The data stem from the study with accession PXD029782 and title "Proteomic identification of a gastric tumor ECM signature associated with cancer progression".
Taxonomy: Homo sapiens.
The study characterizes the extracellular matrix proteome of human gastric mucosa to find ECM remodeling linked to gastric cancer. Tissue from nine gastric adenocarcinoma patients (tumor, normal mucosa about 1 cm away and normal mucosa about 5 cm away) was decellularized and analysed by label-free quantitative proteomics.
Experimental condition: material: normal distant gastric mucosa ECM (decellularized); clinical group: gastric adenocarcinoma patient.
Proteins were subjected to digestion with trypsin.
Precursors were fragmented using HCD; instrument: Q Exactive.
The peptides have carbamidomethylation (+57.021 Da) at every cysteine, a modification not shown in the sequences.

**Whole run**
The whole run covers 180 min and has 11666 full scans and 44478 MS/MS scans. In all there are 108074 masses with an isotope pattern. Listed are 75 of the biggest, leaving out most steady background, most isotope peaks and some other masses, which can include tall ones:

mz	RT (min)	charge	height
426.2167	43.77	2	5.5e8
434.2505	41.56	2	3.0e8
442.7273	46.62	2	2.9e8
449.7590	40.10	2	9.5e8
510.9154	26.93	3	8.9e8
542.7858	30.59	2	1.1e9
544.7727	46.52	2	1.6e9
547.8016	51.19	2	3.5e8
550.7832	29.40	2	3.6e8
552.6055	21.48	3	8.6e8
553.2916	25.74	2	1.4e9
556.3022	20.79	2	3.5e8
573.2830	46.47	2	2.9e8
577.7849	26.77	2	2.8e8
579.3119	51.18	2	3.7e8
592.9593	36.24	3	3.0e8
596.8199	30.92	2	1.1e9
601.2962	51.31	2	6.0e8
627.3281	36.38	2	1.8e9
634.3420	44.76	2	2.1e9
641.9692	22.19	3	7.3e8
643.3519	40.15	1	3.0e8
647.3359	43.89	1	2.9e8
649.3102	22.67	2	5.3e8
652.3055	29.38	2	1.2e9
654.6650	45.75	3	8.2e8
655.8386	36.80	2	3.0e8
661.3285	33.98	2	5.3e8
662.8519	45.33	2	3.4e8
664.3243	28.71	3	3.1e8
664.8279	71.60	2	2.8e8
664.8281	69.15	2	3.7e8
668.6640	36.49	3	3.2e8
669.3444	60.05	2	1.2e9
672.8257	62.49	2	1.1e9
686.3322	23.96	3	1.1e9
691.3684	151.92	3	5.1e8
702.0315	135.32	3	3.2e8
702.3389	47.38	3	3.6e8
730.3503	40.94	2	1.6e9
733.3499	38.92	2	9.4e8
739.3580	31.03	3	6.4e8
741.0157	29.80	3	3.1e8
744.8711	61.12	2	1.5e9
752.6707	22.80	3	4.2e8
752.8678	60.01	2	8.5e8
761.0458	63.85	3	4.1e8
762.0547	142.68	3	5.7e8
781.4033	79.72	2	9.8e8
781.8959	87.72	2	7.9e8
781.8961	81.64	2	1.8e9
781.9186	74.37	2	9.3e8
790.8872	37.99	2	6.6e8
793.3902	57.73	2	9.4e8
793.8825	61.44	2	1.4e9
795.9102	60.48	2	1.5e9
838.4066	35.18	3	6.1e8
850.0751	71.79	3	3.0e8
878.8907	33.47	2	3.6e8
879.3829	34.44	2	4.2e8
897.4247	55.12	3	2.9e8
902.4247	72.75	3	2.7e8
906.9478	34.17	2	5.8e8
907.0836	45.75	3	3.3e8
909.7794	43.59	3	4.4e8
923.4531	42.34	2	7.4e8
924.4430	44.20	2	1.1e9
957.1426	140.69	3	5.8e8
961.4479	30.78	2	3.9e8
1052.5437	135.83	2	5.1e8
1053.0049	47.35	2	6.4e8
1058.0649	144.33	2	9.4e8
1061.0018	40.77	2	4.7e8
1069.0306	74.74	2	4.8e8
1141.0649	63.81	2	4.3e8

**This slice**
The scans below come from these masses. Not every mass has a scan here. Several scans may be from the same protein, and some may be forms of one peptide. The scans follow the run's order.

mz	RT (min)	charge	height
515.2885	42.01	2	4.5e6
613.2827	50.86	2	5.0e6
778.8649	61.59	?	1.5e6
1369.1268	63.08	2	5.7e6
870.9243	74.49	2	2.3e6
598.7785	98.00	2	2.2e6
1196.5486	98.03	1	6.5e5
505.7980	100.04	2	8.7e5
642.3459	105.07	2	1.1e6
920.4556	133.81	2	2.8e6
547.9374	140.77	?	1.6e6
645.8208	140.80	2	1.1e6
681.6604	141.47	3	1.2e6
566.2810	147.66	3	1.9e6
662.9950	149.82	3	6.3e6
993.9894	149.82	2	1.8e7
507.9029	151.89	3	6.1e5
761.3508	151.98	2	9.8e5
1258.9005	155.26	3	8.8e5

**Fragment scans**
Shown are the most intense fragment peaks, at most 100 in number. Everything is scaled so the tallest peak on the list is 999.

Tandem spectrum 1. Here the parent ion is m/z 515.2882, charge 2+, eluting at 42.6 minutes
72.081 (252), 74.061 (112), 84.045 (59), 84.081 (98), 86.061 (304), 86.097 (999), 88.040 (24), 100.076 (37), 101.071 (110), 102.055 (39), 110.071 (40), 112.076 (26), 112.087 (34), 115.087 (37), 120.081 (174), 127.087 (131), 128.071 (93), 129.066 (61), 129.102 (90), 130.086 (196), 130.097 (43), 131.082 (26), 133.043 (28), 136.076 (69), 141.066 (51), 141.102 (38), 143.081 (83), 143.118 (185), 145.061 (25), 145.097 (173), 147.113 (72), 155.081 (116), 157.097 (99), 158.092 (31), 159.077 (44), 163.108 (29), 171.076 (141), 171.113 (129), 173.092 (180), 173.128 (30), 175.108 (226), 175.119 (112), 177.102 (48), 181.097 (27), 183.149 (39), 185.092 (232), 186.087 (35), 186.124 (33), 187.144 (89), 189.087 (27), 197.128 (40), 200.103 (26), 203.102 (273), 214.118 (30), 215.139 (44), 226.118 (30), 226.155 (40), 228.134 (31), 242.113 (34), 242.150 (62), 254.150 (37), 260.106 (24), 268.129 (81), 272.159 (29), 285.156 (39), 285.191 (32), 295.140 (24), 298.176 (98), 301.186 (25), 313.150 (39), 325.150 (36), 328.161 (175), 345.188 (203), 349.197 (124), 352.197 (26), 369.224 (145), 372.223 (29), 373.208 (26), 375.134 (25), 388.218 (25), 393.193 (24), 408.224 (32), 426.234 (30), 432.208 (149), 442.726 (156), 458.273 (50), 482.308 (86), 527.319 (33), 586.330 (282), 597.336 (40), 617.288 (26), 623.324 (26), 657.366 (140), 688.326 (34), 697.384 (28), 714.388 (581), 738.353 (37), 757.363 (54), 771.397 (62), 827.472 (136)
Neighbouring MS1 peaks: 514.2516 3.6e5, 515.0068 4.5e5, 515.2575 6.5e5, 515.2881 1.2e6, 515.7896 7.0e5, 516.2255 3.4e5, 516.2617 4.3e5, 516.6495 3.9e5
Interpreted peaks:
- a1, 74.06
- immonium L/I, 86.10
- GA-CO internal, 101.07
- immonium R-NH3, 112.09
- AA-CO internal, 115.09
- GA internal, 129.07
- AA internal, 143.08
- IG-CO internal, 143.12
- y1-NH3, 158.09
- P(ox)G internal, 171.08
- IG internal, 171.11
- a2, 175.11
- y1, 175.12
- b2-H2O, 185.09
- TI-CO internal, 187.14
- TI-H2O internal, 197.13
- GAA internal, 200.10
- b2, 203.10
- TI internal, 215.14
- IGA internal, 242.15
- TIG-H2O internal, 254.15
- TIG internal, 272.16
- y6-NH3(2+), 285.16
- b3-H2O, 298.18
- y3-NH3, 328.16
- y3, 345.19
- b4, 373.21
- b5-H2O, 426.23
- y4, 458.27
- y6, 586.33
- y7, 657.37
- y8, 714.39
- y9, 827.47
Leading candidate: TTIGAAGLP(ox)GR [leaning, 75%]
Source protein: Collagen alpha-6(IV) chain (COL4A6, Q14031), if the peptide is right

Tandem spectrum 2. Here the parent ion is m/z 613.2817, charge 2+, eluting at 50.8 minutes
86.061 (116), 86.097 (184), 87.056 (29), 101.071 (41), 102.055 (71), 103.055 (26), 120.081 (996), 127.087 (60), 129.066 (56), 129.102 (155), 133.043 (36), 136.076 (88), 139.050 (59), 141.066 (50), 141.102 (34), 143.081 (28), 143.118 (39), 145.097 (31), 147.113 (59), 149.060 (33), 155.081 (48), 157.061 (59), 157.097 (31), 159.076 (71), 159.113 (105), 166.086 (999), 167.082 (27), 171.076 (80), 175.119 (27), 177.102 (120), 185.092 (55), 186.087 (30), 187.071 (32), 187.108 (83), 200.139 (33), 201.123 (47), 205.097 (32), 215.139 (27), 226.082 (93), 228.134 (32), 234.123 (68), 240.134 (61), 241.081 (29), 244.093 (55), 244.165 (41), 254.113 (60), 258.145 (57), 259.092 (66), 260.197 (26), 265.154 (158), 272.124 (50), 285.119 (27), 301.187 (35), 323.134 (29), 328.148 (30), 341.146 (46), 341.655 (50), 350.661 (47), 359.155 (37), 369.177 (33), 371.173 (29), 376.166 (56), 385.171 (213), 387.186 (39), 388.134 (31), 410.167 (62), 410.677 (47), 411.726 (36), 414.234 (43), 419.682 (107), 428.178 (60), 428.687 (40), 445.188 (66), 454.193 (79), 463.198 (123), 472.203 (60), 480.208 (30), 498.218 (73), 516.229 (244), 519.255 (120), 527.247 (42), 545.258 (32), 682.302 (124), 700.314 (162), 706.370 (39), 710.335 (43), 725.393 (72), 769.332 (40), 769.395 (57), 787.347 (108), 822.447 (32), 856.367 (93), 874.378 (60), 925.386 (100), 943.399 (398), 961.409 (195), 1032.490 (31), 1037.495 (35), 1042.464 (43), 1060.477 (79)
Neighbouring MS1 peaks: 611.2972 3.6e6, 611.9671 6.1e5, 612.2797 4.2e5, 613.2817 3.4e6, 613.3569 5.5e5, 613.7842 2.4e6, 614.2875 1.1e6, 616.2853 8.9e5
Interpreted peaks:
- immonium E, 102.06
- immonium F, 120.08
- PS-CO internal, 157.10
- SV-CO internal, 159.11
- y1, 166.09
- PS-H2O internal, 167.08
- PS internal, 185.09
- SV internal, 187.11
- b2-H2O, 240.13
- EE-H2O internal, 241.08
- PSS-H2O internal, 254.11
- b2, 258.15
- EE internal, 259.09
- y2, 265.15
- PSS internal, 272.12
- b6-H2O(2+), 341.66
- b6(2+), 350.66
- PSSS internal, 359.16
- b3-H2O, 369.18
- b7-H2O(2+), 385.17
- b3, 387.19
- EEE internal, 388.13
- b8-H2O(2+), 428.69
- b9-H2O(2+), 472.20
- b4-H2O, 498.22
- b4, 516.23
- PSSSSV internal, 545.26
- b6-H2O, 682.30
- b6, 700.31
- y7, 710.34
- b7-H2O, 769.33
- b7, 787.35
- b8-H2O, 856.37
- b8, 874.38
- b9-H2O, 943.40
- b9, 961.41
- a10, 1032.49
- b10-H2O, 1042.46
- b10, 1060.48
Leading candidate: KEEEPSSSSVF [confident, 99%]
Source protein: Amine oxidase [copper-containing] 3 (AOC3, Q16853)

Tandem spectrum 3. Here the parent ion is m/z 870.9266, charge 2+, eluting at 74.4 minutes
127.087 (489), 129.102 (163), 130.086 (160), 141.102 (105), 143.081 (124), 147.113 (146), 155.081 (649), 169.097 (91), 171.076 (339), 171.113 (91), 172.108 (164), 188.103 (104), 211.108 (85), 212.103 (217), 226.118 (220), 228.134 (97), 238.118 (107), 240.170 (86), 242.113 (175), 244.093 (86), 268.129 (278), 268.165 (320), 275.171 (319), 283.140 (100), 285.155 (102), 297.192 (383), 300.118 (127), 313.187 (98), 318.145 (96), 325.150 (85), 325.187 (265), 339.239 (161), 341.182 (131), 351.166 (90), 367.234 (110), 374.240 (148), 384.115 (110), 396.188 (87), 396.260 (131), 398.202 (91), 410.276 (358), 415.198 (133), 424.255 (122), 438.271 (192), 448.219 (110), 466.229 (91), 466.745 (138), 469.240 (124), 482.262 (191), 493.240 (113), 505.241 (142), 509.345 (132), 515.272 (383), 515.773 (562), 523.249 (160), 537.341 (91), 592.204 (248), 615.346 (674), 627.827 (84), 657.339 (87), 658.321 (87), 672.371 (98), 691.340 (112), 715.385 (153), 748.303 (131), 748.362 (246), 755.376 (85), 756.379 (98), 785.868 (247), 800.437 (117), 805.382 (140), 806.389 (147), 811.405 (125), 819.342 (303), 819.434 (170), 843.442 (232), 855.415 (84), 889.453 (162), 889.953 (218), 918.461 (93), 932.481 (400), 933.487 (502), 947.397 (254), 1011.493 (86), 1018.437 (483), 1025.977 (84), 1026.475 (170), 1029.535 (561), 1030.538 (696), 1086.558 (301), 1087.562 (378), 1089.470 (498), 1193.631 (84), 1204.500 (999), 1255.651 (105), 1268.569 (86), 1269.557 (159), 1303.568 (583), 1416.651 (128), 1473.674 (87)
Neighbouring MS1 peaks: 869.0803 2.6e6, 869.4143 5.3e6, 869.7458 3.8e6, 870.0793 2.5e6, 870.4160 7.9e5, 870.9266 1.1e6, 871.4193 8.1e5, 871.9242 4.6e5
Interpreted peaks:
- b2, 171.11
- GPG internal, 212.10
- a3, 240.17
- b3, 268.17
- a4, 297.19
- PSD internal, 300.12
- b4, 325.19
- PGLV internal, 367.23
- a5, 410.28
- b5, 438.27
- PGLVD internal, 482.26
- a6, 509.35
- b6, 537.34
- y5, 592.20
- y6, 748.30
- y15(2+), 785.87
- y7, 819.34
- y8, 947.40
- y9, 1018.44
- y10, 1089.47
- y11, 1204.50
- y12, 1303.57
- y13, 1416.65
- y14, 1473.67
Leading candidate: LGPGLVDAAQARPSDNC [fairly confident, 90%]
Source protein: Amine oxidase [copper-containing] 3 (AOC3, Q16853)

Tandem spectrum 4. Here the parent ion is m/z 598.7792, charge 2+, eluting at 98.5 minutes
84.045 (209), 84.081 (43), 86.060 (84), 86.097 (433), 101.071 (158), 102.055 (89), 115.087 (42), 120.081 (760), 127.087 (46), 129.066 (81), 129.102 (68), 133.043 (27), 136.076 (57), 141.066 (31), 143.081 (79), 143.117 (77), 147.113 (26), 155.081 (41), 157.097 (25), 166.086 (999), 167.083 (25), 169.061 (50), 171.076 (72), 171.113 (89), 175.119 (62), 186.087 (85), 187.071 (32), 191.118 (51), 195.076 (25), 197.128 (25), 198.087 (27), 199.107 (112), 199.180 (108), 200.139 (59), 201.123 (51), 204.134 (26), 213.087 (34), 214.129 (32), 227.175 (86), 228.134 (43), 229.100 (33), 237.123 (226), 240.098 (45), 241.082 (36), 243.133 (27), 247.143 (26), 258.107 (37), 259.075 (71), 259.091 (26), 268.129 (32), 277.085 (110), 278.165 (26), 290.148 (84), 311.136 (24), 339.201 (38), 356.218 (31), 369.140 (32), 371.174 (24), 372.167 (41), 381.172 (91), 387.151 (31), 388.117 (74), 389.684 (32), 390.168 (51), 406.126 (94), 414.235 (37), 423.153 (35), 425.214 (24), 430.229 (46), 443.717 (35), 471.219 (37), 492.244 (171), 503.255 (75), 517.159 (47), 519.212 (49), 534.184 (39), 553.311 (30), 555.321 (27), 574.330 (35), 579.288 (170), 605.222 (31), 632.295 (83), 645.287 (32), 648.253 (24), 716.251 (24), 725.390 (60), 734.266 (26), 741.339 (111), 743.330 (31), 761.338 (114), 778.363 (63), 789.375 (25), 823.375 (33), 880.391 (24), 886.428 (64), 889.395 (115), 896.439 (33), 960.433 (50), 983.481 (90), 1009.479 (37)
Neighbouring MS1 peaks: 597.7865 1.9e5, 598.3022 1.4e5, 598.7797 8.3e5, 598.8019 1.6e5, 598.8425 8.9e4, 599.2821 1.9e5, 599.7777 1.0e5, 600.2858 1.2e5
Interpreted peaks:
- immonium E-H2O, 84.05
- immonium L/I, 86.10
- immonium Q, 101.07
- immonium E, 102.06
- AA-CO internal, 115.09
- immonium F, 120.08
- AA internal, 143.08
- y1, 166.09
- a2, 199.18
- b2, 227.18
- y2, 237.12
- EQ-H2O internal, 240.10
- EE-H2O internal, 241.08
- LE internal, 243.13
- EQ internal, 258.11
- EM(ox)-H2O internal, 259.08
- EE internal, 259.09
- EM(ox) internal, 277.09
- y3-H2O, 290.15
- b3, 356.22
- EEQ-H2O internal, 369.14
- EEQ internal, 387.15
- EM(ox)E-H2O internal, 388.12
- LEM(ox) internal, 390.17
- EM(ox)E internal, 406.13
- b4, 503.26
- LEM(ox)E internal, 519.21
- M(ox)EEQ internal, 534.18
- b5, 632.30
- b6-H2O, 743.33
- b6, 761.34
- b7, 889.40
- b8-CH4SO, 896.44
- b8, 960.43
Leading candidate: LLEM(ox)EEQAAF [confident, 99%]
Source protein: Amine oxidase [copper-containing] 3 (AOC3, Q16853)

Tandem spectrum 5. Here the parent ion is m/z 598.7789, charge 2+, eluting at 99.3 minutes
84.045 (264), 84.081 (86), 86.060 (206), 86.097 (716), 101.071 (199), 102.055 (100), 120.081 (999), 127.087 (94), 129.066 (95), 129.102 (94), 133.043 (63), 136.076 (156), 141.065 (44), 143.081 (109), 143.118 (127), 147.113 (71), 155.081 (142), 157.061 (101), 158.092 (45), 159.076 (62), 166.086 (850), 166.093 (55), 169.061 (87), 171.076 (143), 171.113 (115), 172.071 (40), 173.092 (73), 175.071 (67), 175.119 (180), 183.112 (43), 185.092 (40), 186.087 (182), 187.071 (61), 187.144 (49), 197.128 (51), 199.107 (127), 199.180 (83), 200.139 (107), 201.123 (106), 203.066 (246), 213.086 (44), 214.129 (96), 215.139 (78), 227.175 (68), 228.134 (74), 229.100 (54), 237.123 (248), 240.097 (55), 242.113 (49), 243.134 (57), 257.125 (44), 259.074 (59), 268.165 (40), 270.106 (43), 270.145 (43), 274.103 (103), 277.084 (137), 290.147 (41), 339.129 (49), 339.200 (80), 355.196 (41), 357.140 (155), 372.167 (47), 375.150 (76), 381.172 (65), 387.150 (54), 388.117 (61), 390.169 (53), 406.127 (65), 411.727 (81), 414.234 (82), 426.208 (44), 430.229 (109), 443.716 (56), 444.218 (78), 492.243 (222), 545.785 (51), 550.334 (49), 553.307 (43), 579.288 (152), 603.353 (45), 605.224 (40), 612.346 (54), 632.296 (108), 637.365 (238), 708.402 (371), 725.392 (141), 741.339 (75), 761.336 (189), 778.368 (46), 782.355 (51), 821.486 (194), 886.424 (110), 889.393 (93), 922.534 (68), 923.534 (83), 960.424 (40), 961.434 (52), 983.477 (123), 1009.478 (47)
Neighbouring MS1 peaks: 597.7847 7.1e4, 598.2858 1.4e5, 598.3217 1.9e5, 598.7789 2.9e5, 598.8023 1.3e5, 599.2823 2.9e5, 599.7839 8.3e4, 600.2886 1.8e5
The same precursor as scan 4. Shared peaks include scan 4's b2, b5, b6, b7, b8, y1 and y2.
Interpreted peaks:
- immonium E-H2O, 84.05
- immonium L/I, 86.10
- immonium Q, 101.07
- immonium E, 102.06
- immonium F, 120.08
- y1, 166.09
- a2, 199.18
- b2, 227.18
- y2, 237.12
- y3-H2O, 290.15
- EEQ internal, 387.15
- EM(ox)E-H2O internal, 388.12
- LEM(ox) internal, 390.17
- EM(ox)E internal, 406.13
- b5, 632.30
- b6, 761.34
- b7, 889.39
- b8, 960.42
Leading candidate: LLEM(ox)EEQAAF [confident, 99%]
Source protein: Amine oxidase [copper-containing] 3 (AOC3, Q16853)

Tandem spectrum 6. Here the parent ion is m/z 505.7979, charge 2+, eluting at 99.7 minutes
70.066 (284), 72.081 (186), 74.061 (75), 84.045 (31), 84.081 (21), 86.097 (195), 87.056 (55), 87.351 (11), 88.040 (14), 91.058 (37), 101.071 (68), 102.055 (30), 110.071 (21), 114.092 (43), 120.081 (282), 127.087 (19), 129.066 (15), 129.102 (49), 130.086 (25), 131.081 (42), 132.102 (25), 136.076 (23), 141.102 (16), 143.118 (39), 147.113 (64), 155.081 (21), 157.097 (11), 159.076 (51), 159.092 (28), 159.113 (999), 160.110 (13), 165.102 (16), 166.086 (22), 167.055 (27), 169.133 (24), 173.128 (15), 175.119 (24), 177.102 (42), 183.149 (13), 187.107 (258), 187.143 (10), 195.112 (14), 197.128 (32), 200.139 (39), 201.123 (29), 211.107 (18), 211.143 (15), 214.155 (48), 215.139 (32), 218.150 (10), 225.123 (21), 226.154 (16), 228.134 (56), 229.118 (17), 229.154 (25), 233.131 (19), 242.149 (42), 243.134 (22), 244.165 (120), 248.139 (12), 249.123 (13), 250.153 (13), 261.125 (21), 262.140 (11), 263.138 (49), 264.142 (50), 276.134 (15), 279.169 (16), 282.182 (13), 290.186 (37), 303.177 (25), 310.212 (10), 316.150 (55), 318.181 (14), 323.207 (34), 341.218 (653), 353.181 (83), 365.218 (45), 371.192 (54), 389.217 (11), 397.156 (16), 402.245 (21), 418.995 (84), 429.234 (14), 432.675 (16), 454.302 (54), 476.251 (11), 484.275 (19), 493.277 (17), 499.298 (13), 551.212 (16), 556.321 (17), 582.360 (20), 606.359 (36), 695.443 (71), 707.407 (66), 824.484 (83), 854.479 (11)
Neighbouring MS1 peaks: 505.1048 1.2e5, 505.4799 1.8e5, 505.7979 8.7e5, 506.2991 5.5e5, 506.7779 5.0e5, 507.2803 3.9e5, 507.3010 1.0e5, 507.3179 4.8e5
Interpreted peaks:
- immonium P, 70.07
- immonium V, 72.08
- immonium E-H2O, 84.05
- immonium K-NH3, 84.08
- immonium L/I, 86.10
- immonium Q, 101.07
- immonium E, 102.06
- y1-H2O, 129.10
- y1-NH3, 130.09
- y1, 147.11
- a2, 159.11
- LP-CO internal, 183.15
- b2, 187.11
- PP internal, 195.11
- VE-CO internal, 201.12
- VE-H2O internal, 211.11
- LP internal, 211.14
- LQ-CO internal, 214.16
- EL-CO internal, 215.14
- EL-H2O internal, 225.12
- y2-H2O, 226.15
- VE internal, 229.12
- LQ internal, 242.15
- EL internal, 243.13
- y2, 244.17
- b3, 316.15
- y3-H2O, 323.21
- y3, 341.22
- ELQ-H2O internal, 353.18
- ELQ internal, 371.19
- b4, 429.23
- y4, 454.30
- ELQL internal, 484.28
- y5, 582.36
- y6, 695.44
- y7, 824.48
Leading candidate: SVELQLPPK [confident, 99%]
Source protein: Amine oxidase [copper-containing] 3 (AOC3, Q16853) (or a close relative)

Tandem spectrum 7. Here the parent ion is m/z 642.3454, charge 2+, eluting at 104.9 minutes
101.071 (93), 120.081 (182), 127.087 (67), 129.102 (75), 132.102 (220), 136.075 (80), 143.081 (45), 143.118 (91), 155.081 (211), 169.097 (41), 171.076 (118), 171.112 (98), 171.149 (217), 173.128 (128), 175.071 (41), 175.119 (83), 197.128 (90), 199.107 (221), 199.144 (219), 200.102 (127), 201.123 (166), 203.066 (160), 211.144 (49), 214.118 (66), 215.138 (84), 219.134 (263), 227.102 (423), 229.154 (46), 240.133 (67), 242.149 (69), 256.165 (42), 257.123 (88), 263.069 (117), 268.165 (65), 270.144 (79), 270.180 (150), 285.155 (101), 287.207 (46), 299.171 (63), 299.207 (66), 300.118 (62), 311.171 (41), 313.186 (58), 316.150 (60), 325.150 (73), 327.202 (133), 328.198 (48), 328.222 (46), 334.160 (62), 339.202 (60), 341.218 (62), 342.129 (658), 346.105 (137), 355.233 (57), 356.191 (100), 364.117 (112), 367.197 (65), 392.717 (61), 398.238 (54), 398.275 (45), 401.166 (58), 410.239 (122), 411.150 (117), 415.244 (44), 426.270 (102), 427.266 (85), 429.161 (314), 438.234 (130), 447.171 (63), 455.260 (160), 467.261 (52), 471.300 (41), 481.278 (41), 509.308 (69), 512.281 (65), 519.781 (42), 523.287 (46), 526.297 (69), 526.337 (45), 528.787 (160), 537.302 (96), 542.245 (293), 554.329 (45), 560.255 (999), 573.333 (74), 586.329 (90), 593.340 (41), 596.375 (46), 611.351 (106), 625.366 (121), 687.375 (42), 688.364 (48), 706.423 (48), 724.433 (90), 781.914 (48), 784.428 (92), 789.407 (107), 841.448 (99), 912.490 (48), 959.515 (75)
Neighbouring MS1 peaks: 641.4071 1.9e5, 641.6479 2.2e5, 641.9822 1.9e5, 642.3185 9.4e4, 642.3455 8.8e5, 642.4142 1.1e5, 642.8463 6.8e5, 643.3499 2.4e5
Interpreted peaks:
- immonium Q, 101.07
- y1, 132.10
- a2, 171.15
- b2, 199.14
- y2-H2O, 201.12
- GVG internal, 214.12
- y2, 219.13
- AQG internal, 257.12
- GIP internal, 268.17
- b3, 270.18
- QGV internal, 285.16
- VAQ internal, 299.17
- y3-H2O, 316.15
- GVGI internal, 327.20
- y3, 334.16
- PED internal, 342.13
- VAQG internal, 356.19
- b4, 398.24
- a5, 427.27
- PEDS internal, 429.16
- b5-NH3, 438.23
- b5, 455.26
- a6, 526.34
- b6-NH3, 537.30
- y5-H2O, 542.25
- b6, 554.33
- y5, 560.26
- b7-H2O, 593.34
- b7, 611.35
- b8-H2O, 706.42
- b8, 724.43
Leading candidate: VVAQGVGIPEDSI [confident, 99%]
Source protein: Protein AMBP (AMBP, P02760)

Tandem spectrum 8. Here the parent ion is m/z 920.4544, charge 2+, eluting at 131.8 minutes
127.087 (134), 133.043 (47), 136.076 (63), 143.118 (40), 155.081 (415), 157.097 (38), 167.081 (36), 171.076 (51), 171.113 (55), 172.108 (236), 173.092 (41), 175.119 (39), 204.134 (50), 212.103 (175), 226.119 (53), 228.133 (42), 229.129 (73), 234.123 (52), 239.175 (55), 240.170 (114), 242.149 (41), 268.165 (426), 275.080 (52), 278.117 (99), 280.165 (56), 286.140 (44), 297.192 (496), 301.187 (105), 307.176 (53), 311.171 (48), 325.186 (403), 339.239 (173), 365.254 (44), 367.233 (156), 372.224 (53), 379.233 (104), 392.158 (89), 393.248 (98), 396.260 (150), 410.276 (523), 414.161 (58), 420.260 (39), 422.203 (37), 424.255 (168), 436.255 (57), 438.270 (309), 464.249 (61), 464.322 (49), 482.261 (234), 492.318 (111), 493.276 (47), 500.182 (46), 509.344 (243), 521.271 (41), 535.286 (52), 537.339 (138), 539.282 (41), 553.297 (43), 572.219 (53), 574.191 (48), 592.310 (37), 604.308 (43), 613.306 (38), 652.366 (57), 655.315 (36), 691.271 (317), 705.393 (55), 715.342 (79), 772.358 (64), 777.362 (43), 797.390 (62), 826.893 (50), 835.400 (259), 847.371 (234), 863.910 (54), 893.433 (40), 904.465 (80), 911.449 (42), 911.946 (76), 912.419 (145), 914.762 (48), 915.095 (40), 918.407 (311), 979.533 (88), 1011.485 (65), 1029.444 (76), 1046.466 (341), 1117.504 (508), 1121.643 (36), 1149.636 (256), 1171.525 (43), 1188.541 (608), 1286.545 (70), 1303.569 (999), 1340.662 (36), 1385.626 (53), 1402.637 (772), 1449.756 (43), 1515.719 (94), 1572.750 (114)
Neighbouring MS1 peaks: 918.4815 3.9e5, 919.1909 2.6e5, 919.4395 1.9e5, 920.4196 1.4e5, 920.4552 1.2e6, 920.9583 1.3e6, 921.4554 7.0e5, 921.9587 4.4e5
Against scan 3, this peptide measures about 99.06 Da heavier. Recurring here: scan 3's b2, b3, b4, b5 and b6. Shifted by that mass: scan 3's y5 to 691.27 (y6 here), y6 to 847.37 (y7 here), y7 to 918.41 (y8 here), y8 to 1046.47 (y9 here), y9 to 1117.50 (y10 here).
Interpreted peaks:
- GP-CO internal, 127.09
- immonium C(cam), 133.04
- a2, 143.12
- GP internal, 155.08
- b2, 171.11
- GPG internal, 212.10
- a3, 240.17
- b3, 268.17
- NC internal, 275.08
- y2, 278.12
- VDA internal, 286.14
- a4, 297.19
- b4-H2O, 307.18
- b4, 325.19
- PGLV internal, 367.23
- y3, 392.16
- a5, 410.28
- PSDN internal, 414.16
- b5-H2O, 420.26
- b5, 438.27
- PGLVD internal, 482.26
- a6, 509.34
- b6, 537.34
- PGLVDA internal, 553.30
- PSDNC internal, 574.19
- b7, 652.37
- y6, 691.27
- b8-H2O, 705.39
- y16-NH3(2+), 826.89
- y16(2+), 835.40
- y7, 847.37
- y17(2+), 863.91
- p-H2O(2+), 911.45
- p-NH3(2+), 911.95
- y8, 918.41
- y9-NH3, 1029.44
- y9, 1046.47
- y10, 1117.50
- a12, 1121.64
- b12, 1149.64
- y11, 1188.54
- y12-NH3, 1286.55
- y12, 1303.57
- y13, 1402.64
- y14, 1515.72
- y15, 1572.75
Leading candidate: LGPGLVDAAQARPSDNCV [confident, 99%]
Source protein: Amine oxidase [copper-containing] 3 (AOC3, Q16853)

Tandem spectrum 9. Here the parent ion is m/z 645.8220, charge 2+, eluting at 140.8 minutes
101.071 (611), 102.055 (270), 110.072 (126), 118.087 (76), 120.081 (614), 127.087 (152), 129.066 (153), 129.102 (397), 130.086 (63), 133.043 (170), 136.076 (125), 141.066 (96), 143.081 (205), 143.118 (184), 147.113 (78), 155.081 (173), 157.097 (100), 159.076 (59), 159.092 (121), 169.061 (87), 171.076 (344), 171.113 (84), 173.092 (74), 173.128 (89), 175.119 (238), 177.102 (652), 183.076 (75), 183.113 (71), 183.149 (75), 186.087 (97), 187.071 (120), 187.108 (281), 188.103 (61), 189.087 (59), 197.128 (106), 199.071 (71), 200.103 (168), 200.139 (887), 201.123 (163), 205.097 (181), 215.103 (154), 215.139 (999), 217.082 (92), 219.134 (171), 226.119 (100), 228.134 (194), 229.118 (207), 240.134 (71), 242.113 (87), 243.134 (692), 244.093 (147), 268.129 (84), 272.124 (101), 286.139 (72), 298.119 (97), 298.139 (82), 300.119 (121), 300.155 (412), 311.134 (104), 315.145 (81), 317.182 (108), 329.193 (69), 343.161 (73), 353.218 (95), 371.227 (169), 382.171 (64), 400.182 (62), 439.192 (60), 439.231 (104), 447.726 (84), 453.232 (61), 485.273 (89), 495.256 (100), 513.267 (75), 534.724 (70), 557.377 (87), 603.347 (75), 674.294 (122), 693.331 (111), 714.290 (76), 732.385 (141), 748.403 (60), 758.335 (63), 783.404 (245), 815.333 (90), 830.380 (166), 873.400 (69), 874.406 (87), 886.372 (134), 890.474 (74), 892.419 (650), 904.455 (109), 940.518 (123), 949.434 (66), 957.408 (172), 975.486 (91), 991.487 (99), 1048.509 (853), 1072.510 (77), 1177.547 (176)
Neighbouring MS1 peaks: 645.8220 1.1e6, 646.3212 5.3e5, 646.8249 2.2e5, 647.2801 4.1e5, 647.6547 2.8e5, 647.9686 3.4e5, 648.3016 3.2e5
Interpreted peaks:
- immonium E, 102.06
- y1, 118.09
- immonium C(cam), 133.04
- y2-H2O, 201.12
- a2, 215.14
- y2, 219.13
- b2, 243.13
- EGV-H2O internal, 268.13
- EGV internal, 286.14
- b3, 300.16
- y5, 603.35
- y6, 732.39
- y7-H2O, 874.41
- y7, 892.42
- y8, 991.49
- y9, 1048.51
- b9, 1072.51
- y10, 1177.55
Leading candidate: LEGVCERLDTV [confident, 99%]
Source protein: EMILIN-1 (EMILIN1, Q9Y6C2)

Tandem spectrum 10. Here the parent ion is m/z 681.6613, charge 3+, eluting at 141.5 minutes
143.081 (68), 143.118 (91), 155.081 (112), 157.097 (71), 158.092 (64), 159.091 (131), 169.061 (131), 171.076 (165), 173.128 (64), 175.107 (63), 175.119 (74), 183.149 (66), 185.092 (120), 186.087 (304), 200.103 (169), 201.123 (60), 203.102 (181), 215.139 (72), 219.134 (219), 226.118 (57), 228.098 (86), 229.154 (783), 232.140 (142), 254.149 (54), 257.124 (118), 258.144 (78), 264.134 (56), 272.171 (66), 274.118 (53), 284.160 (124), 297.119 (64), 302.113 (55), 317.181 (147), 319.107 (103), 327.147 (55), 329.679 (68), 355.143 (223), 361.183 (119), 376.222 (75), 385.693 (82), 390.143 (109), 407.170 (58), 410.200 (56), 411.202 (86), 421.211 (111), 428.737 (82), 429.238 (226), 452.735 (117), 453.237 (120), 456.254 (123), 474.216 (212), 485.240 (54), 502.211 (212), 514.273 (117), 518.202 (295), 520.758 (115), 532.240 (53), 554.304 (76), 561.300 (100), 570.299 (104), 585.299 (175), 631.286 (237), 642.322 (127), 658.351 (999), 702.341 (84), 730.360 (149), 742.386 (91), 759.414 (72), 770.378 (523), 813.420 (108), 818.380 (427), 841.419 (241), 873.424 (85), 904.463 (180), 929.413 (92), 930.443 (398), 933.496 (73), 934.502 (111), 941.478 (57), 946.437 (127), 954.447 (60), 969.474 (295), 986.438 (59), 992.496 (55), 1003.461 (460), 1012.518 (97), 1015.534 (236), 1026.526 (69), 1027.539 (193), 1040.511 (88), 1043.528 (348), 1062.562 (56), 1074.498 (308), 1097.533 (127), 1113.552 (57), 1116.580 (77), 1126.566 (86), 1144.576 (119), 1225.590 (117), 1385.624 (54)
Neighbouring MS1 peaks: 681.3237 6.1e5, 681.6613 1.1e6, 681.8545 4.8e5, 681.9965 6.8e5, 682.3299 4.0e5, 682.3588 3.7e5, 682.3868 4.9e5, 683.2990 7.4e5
Interpreted peaks:
- y1-NH3, 158.09
- y1, 175.12
- y2, 232.14
- GQA internal, 257.12
- y6(2+), 329.68
- y3, 361.18
- b7(2+), 385.69
- b8(2+), 421.21
- b4, 456.25
- b9(2+), 485.24
- b10(2+), 520.76
- y5, 561.30
- b5, 585.30
- b6, 642.32
- y6, 658.35
- a7, 742.39
- b7, 770.38
- a8, 813.42
- y7, 818.38
- b8, 841.42
- y8-NH3, 929.41
- a9, 941.48
- y8, 946.44
- b9, 969.47
- y9-NH3, 986.44
- y9, 1003.46
- a10, 1012.52
- b10, 1040.51
- y10, 1074.50
- b11, 1097.53
- b12, 1225.59
- b13, 1385.62
Leading candidate: RGLEEGQAQAGQCPSLEGR [confident, 99%]
Source protein: EMILIN-1 (EMILIN1, Q9Y6C2)

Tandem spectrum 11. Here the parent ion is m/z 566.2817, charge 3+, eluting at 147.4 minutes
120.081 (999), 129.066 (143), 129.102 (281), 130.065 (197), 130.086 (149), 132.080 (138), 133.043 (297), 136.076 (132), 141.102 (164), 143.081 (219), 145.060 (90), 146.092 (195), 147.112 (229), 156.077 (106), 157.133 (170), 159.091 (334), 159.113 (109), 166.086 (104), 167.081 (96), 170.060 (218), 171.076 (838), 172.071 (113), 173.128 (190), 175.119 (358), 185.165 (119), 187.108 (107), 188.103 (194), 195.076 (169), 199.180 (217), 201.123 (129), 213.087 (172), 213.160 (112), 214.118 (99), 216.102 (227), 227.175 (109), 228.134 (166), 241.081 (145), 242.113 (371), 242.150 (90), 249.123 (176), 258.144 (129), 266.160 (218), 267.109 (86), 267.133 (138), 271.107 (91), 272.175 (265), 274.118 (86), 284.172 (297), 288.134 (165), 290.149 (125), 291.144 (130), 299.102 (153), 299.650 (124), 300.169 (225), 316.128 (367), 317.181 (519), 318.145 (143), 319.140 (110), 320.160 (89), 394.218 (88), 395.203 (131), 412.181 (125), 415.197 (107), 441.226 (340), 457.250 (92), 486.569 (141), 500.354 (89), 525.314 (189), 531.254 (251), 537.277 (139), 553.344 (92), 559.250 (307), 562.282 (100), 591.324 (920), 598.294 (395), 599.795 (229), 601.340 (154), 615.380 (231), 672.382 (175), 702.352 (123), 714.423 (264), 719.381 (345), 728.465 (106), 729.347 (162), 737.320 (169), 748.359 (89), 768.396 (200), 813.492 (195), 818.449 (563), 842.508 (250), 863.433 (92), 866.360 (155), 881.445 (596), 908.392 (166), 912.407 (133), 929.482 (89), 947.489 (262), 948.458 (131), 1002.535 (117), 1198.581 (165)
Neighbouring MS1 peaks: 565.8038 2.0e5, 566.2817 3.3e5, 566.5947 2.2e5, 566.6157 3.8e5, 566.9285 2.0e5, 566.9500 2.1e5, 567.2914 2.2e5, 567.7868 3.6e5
Interpreted peaks:
- immonium F, 120.08
- y1-H2O, 129.10
- y1-NH3, 130.09
- b2, 145.06
- y1, 147.11
- y2-NH3, 187.11
- P(ox)GA internal, 242.11
- b3, 258.14
- y6(2+), 299.65
- y3, 317.18
- P(ox)GF internal, 318.15
- ISGH internal, 395.20
- P(ox)GAP(ox)G internal, 412.18
- y9(2+), 441.23
- P(ox)GAP(ox)GF internal, 559.25
- y6, 598.29
- y12(2+), 599.80
- y8, 768.40
- y9-H2O, 863.43
- y9, 881.45
- y12, 1198.58
Leading candidate: SGLP(ox)GAP(ox)GFP(ox)GISGHP(ox)GK [tentative, 40%]
Source protein: Collagen alpha-6(IV) chain (COL4A6, Q14031), if the peptide is right

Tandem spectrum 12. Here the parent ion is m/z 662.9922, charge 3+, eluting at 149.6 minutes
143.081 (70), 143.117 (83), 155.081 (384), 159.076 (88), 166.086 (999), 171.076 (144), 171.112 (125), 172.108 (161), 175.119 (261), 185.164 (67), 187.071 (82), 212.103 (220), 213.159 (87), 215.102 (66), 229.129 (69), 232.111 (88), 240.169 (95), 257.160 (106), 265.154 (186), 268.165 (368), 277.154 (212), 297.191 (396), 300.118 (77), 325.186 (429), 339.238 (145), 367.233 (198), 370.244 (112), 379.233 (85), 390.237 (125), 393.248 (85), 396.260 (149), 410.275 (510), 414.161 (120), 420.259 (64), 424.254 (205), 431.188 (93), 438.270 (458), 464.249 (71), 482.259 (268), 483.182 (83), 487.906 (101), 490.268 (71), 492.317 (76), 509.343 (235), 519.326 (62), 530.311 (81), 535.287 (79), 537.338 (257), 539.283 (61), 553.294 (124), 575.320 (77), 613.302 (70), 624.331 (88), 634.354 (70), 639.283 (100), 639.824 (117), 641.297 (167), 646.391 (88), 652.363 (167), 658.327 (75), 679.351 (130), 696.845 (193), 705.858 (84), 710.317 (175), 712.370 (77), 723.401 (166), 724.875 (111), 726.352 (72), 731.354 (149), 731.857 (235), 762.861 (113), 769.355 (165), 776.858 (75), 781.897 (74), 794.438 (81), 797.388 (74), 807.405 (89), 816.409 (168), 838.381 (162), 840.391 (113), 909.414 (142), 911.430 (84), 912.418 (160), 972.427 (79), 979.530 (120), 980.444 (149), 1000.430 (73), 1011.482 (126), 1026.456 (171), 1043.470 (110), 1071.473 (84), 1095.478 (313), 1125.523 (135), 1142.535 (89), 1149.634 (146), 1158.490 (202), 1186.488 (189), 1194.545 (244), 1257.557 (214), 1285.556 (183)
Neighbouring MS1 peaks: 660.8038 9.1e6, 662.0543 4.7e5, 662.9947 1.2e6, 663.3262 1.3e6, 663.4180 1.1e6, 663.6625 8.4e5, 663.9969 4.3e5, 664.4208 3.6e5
Compared with scan 8, the neutral mass is about 147.06 Da heavier. The peaks in common include scan 8's b2, b3, b4, b5, b6, b7 and b12.
Interpreted peaks:
- a2, 143.12
- y1, 166.09
- b2, 171.11
- GPG internal, 212.10
- a3, 240.17
- y2, 265.15
- b3, 268.17
- a4, 297.19
- PSD internal, 300.12
- b4, 325.19
- PGLV internal, 367.23
- a5, 410.28
- PSDN internal, 414.16
- b5-H2O, 420.26
- b5, 438.27
- PGLVD internal, 482.26
- a6, 509.34
- b6-H2O, 519.33
- b6, 537.34
- PGLVDA internal, 553.29
- b12(2+), 575.32
- b7-H2O, 634.35
- b7, 652.36
- b8, 723.40
- b15(2+), 724.88
- b16(2+), 781.90
- b9, 794.44
- b12, 1149.63
Leading candidate: LGPGLVDAAQARPSDNCVF [confident, 99%]
Source protein: Amine oxidase [copper-containing] 3 (AOC3, Q16853)

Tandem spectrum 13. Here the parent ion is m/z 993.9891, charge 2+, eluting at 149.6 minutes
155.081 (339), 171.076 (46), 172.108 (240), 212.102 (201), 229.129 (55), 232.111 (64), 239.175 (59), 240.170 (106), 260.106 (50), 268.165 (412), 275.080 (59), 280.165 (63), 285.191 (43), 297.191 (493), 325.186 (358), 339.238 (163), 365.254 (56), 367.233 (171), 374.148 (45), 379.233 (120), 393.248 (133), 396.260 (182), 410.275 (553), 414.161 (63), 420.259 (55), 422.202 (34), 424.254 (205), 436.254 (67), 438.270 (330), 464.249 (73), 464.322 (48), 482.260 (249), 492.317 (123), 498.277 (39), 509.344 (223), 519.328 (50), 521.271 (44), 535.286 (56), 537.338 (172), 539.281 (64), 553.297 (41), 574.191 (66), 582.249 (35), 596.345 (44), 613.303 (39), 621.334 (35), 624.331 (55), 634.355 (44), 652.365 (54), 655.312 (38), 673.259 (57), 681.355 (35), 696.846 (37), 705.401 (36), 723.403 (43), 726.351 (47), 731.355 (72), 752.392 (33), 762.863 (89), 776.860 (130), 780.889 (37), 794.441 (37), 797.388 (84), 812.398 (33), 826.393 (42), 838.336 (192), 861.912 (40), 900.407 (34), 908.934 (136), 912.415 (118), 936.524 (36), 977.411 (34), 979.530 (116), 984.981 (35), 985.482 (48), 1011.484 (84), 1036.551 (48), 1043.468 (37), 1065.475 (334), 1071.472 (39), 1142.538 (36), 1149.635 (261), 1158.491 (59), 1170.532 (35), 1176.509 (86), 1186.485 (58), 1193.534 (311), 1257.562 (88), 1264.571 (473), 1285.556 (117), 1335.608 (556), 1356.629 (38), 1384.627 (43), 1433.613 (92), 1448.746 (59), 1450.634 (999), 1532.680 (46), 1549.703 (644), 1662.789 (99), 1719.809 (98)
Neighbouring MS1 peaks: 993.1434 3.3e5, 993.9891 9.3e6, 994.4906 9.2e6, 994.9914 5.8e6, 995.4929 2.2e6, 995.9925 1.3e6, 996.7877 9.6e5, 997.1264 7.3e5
The same neutral mass as scan 12, in a different charge state and at about the same time. The peaks in common include that scan's b3, b4, b5, b6, b7, b8, b9 and b12.
Interpreted peaks:
- GP internal, 155.08
- GPG internal, 212.10
- CV-CO internal, 232.11
- a3, 240.17
- CV internal, 260.11
- b3, 268.17
- NC internal, 275.08
- a4, 297.19
- b4, 325.19
- PGLV internal, 367.23
- NCV internal, 374.15
- a5, 410.28
- PSDN internal, 414.16
- b5-H2O, 420.26
- b5, 438.27
- PGLVD internal, 482.26
- a6, 509.34
- b6-H2O, 519.33
- b6, 537.34
- PGLVDA internal, 553.30
- PSDNC internal, 574.19
- b7-H2O, 634.36
- b7, 652.37
- PSDNCV internal, 673.26
- b8, 723.40
- b9, 794.44
- y7, 838.34
- b17(2+), 861.91
- y17(2+), 908.93
- y8-NH3, 977.41
- p-H2O(2+), 984.98
- p-NH3(2+), 985.48
- y9, 1065.48
- b12, 1149.64
- y10-NH3, 1176.51
- y10, 1193.53
- y11, 1264.57
- y12, 1335.61
- y13-NH3, 1433.61
- b15, 1448.75
- y13, 1450.63
- y14-NH3, 1532.68
- y14, 1549.70
- y15, 1662.79
- y16, 1719.81
Leading candidate: LGPGLVDAAQARPSDNCVF [confident, 99%]
Source protein: Amine oxidase [copper-containing] 3 (AOC3, Q16853)

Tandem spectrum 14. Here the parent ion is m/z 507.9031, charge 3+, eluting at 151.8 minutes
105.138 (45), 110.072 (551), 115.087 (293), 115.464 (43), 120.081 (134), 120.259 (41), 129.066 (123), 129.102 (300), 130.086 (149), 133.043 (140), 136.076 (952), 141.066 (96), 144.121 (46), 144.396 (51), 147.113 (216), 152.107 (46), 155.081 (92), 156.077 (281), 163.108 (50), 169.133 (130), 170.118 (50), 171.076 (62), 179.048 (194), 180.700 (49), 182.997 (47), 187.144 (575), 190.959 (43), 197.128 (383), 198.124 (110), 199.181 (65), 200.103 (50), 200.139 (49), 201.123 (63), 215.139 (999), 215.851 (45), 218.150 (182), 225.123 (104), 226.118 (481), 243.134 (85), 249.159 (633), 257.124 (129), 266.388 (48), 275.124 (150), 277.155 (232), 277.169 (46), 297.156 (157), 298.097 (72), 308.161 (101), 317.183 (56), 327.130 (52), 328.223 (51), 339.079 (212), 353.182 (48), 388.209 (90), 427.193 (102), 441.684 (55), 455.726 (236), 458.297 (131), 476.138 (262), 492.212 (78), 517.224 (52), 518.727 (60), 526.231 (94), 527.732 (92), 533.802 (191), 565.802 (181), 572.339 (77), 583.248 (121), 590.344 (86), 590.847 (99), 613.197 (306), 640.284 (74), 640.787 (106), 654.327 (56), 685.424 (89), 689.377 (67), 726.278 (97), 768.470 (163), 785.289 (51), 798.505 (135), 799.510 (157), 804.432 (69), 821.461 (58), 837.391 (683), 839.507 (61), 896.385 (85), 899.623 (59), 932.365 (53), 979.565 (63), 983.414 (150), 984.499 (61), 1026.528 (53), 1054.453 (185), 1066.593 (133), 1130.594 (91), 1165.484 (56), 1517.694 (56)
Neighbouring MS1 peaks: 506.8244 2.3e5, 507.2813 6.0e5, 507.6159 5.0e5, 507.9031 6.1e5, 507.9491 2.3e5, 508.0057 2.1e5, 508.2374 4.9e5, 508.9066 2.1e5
Interpreted peaks:
- immonium H, 110.07
- immonium C(cam), 133.04
- y1, 179.05
- a2, 215.14
- b2-H2O, 225.12
- b2, 243.13
- PQA internal, 297.16
- y2, 339.08
- LHH internal, 388.21
- y11(3+), 427.19
- y3, 476.14
- y8(2+), 492.21
- y9-H2O(2+), 518.73
- y9(2+), 527.73
- y10-NH3(2+), 583.25
- y4, 613.20
- y11(2+), 640.28
- y11(2+)+i, 640.79
- y5, 726.28
- y7, 896.39
- y8, 983.41
- y9, 1054.45
- y10-NH3, 1165.48
Leading candidate: ELPQASGLLHHCC [confident, 99%]
Source protein: Amine oxidase [copper-containing] 3 (AOC3, Q16853)

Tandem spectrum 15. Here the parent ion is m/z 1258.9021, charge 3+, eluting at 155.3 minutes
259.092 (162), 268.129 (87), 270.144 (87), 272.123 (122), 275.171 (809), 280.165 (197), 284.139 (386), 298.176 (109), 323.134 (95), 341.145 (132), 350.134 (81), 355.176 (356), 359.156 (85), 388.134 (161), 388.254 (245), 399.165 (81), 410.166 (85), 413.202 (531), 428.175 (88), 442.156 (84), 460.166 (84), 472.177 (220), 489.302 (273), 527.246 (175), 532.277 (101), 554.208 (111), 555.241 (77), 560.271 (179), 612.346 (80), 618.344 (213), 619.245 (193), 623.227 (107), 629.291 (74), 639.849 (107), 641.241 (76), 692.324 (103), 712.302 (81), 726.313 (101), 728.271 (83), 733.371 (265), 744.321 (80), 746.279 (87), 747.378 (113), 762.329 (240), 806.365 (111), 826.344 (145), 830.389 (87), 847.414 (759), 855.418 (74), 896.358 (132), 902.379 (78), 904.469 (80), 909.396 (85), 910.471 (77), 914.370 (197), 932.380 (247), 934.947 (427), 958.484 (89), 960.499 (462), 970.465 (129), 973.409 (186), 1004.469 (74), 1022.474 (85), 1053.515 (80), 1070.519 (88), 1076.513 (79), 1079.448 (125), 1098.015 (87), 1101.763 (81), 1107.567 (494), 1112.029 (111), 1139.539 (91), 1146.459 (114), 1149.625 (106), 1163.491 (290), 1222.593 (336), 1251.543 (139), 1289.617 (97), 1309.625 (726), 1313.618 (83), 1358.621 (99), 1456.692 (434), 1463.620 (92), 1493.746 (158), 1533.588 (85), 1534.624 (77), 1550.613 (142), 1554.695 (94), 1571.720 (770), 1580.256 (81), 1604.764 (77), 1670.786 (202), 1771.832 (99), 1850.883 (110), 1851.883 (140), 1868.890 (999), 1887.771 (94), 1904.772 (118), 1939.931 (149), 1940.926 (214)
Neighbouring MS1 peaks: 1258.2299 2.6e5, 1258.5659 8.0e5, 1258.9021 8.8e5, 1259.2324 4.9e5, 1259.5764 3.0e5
Interpreted peaks:
- b2, 259.09
- APT internal, 270.14
- PSS internal, 272.12
- y3, 275.17
- PTV-H2O internal, 280.17
- PW internal, 284.14
- PTV internal, 298.18
- DFS internal, 350.13
- PWA internal, 355.18
- PSSS internal, 359.16
- b3, 388.13
- y4, 388.25
- DPW internal, 399.17
- PTVD internal, 413.20
- NN(deam)ET internal, 460.17
- NQND internal, 472.18
- y5, 489.30
- b5-H2O, 554.21
- PTVDF internal, 560.27
- y6, 618.34
- b6-H2O, 641.24
- b7-H2O, 728.27
- y7, 733.37
- b7, 746.28
- y8-NH3, 830.39
- y8, 847.41
- b9-H2O, 914.37
- b9, 932.38
- y17(2+), 934.95
- y9, 960.50
- y18(2+), 970.47
- b10, 1079.45
- y10, 1107.57
- y20(2+), 1112.03
- y11, 1222.59
- y12, 1309.63
- y13, 1456.69
- b14-NH3, 1533.59
- b14, 1550.61
- y14-NH3, 1554.70
- y14, 1571.72
- y15, 1670.79
- y16, 1771.83
- y17-H2O, 1850.88
- y17-H2O+i, 1851.88
- y17, 1868.89
- b17-NH3, 1887.77
- y18, 1939.93
- y18+i, 1940.93
Leading candidate: EEEPSSSSVFNQNDPWAPTVDFSDFINN(deam)ETIAGK as its M+2 isotope [fairly confident, 90%]
Source protein: Amine oxidase [copper-containing] 3 (AOC3, Q16853)

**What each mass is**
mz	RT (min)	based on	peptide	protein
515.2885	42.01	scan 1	TTIGAAGLP(ox)GR (uncertain)	COL4A6, if the peptide is right
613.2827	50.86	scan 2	KEEEPSSSSVF	AOC3
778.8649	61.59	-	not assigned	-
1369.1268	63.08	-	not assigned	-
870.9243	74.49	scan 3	LGPGLVDAAQARPSDNC	AOC3
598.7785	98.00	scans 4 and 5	LLEM(ox)EEQAAF	AOC3
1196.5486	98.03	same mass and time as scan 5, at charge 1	LLEM(ox)EEQAAF	AOC3
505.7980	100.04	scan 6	SVELQLPPK	AOC3 (or a close relative)
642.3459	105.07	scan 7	VVAQGVGIPEDSI	AMBP
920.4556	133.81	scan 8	LGPGLVDAAQARPSDNCV	AOC3
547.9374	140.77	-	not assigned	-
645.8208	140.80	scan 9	LEGVCERLDTV	EMILIN1
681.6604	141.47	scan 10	RGLEEGQAQAGQCPSLEGR	EMILIN1
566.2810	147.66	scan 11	SGLP(ox)GAP(ox)GFP(ox)GISGHP(ox)GK (only a guess)	COL4A6, if the peptide is right
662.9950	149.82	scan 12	LGPGLVDAAQARPSDNCVF	AOC3
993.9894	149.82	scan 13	LGPGLVDAAQARPSDNCVF	AOC3
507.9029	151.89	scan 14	ELPQASGLLHHCC	AOC3
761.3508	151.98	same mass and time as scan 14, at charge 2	ELPQASGLLHHCC	AOC3
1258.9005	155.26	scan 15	EEEPSSSSVFNQNDPWAPTVDFSDFINN(deam)ETIAGK as its M+2 isotope	AOC3

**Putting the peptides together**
- Scans 2, 3, 4, 5, 6, 8, 12, 13, 14 and 15: 8 peptides of Amine oxidase [copper-containing] 3 (AOC3, Q16853). These scans cover residues 79-106, 187-199, 568-577 and 638-672 of its 763 residues. 1 of the peptides could also come from a close relative.
- Scans 9 and 10: 2 peptides of EMILIN-1 (EMILIN1, Q9Y6C2). These scans cover residues 708-726 and 730-740 of its 1016 residues.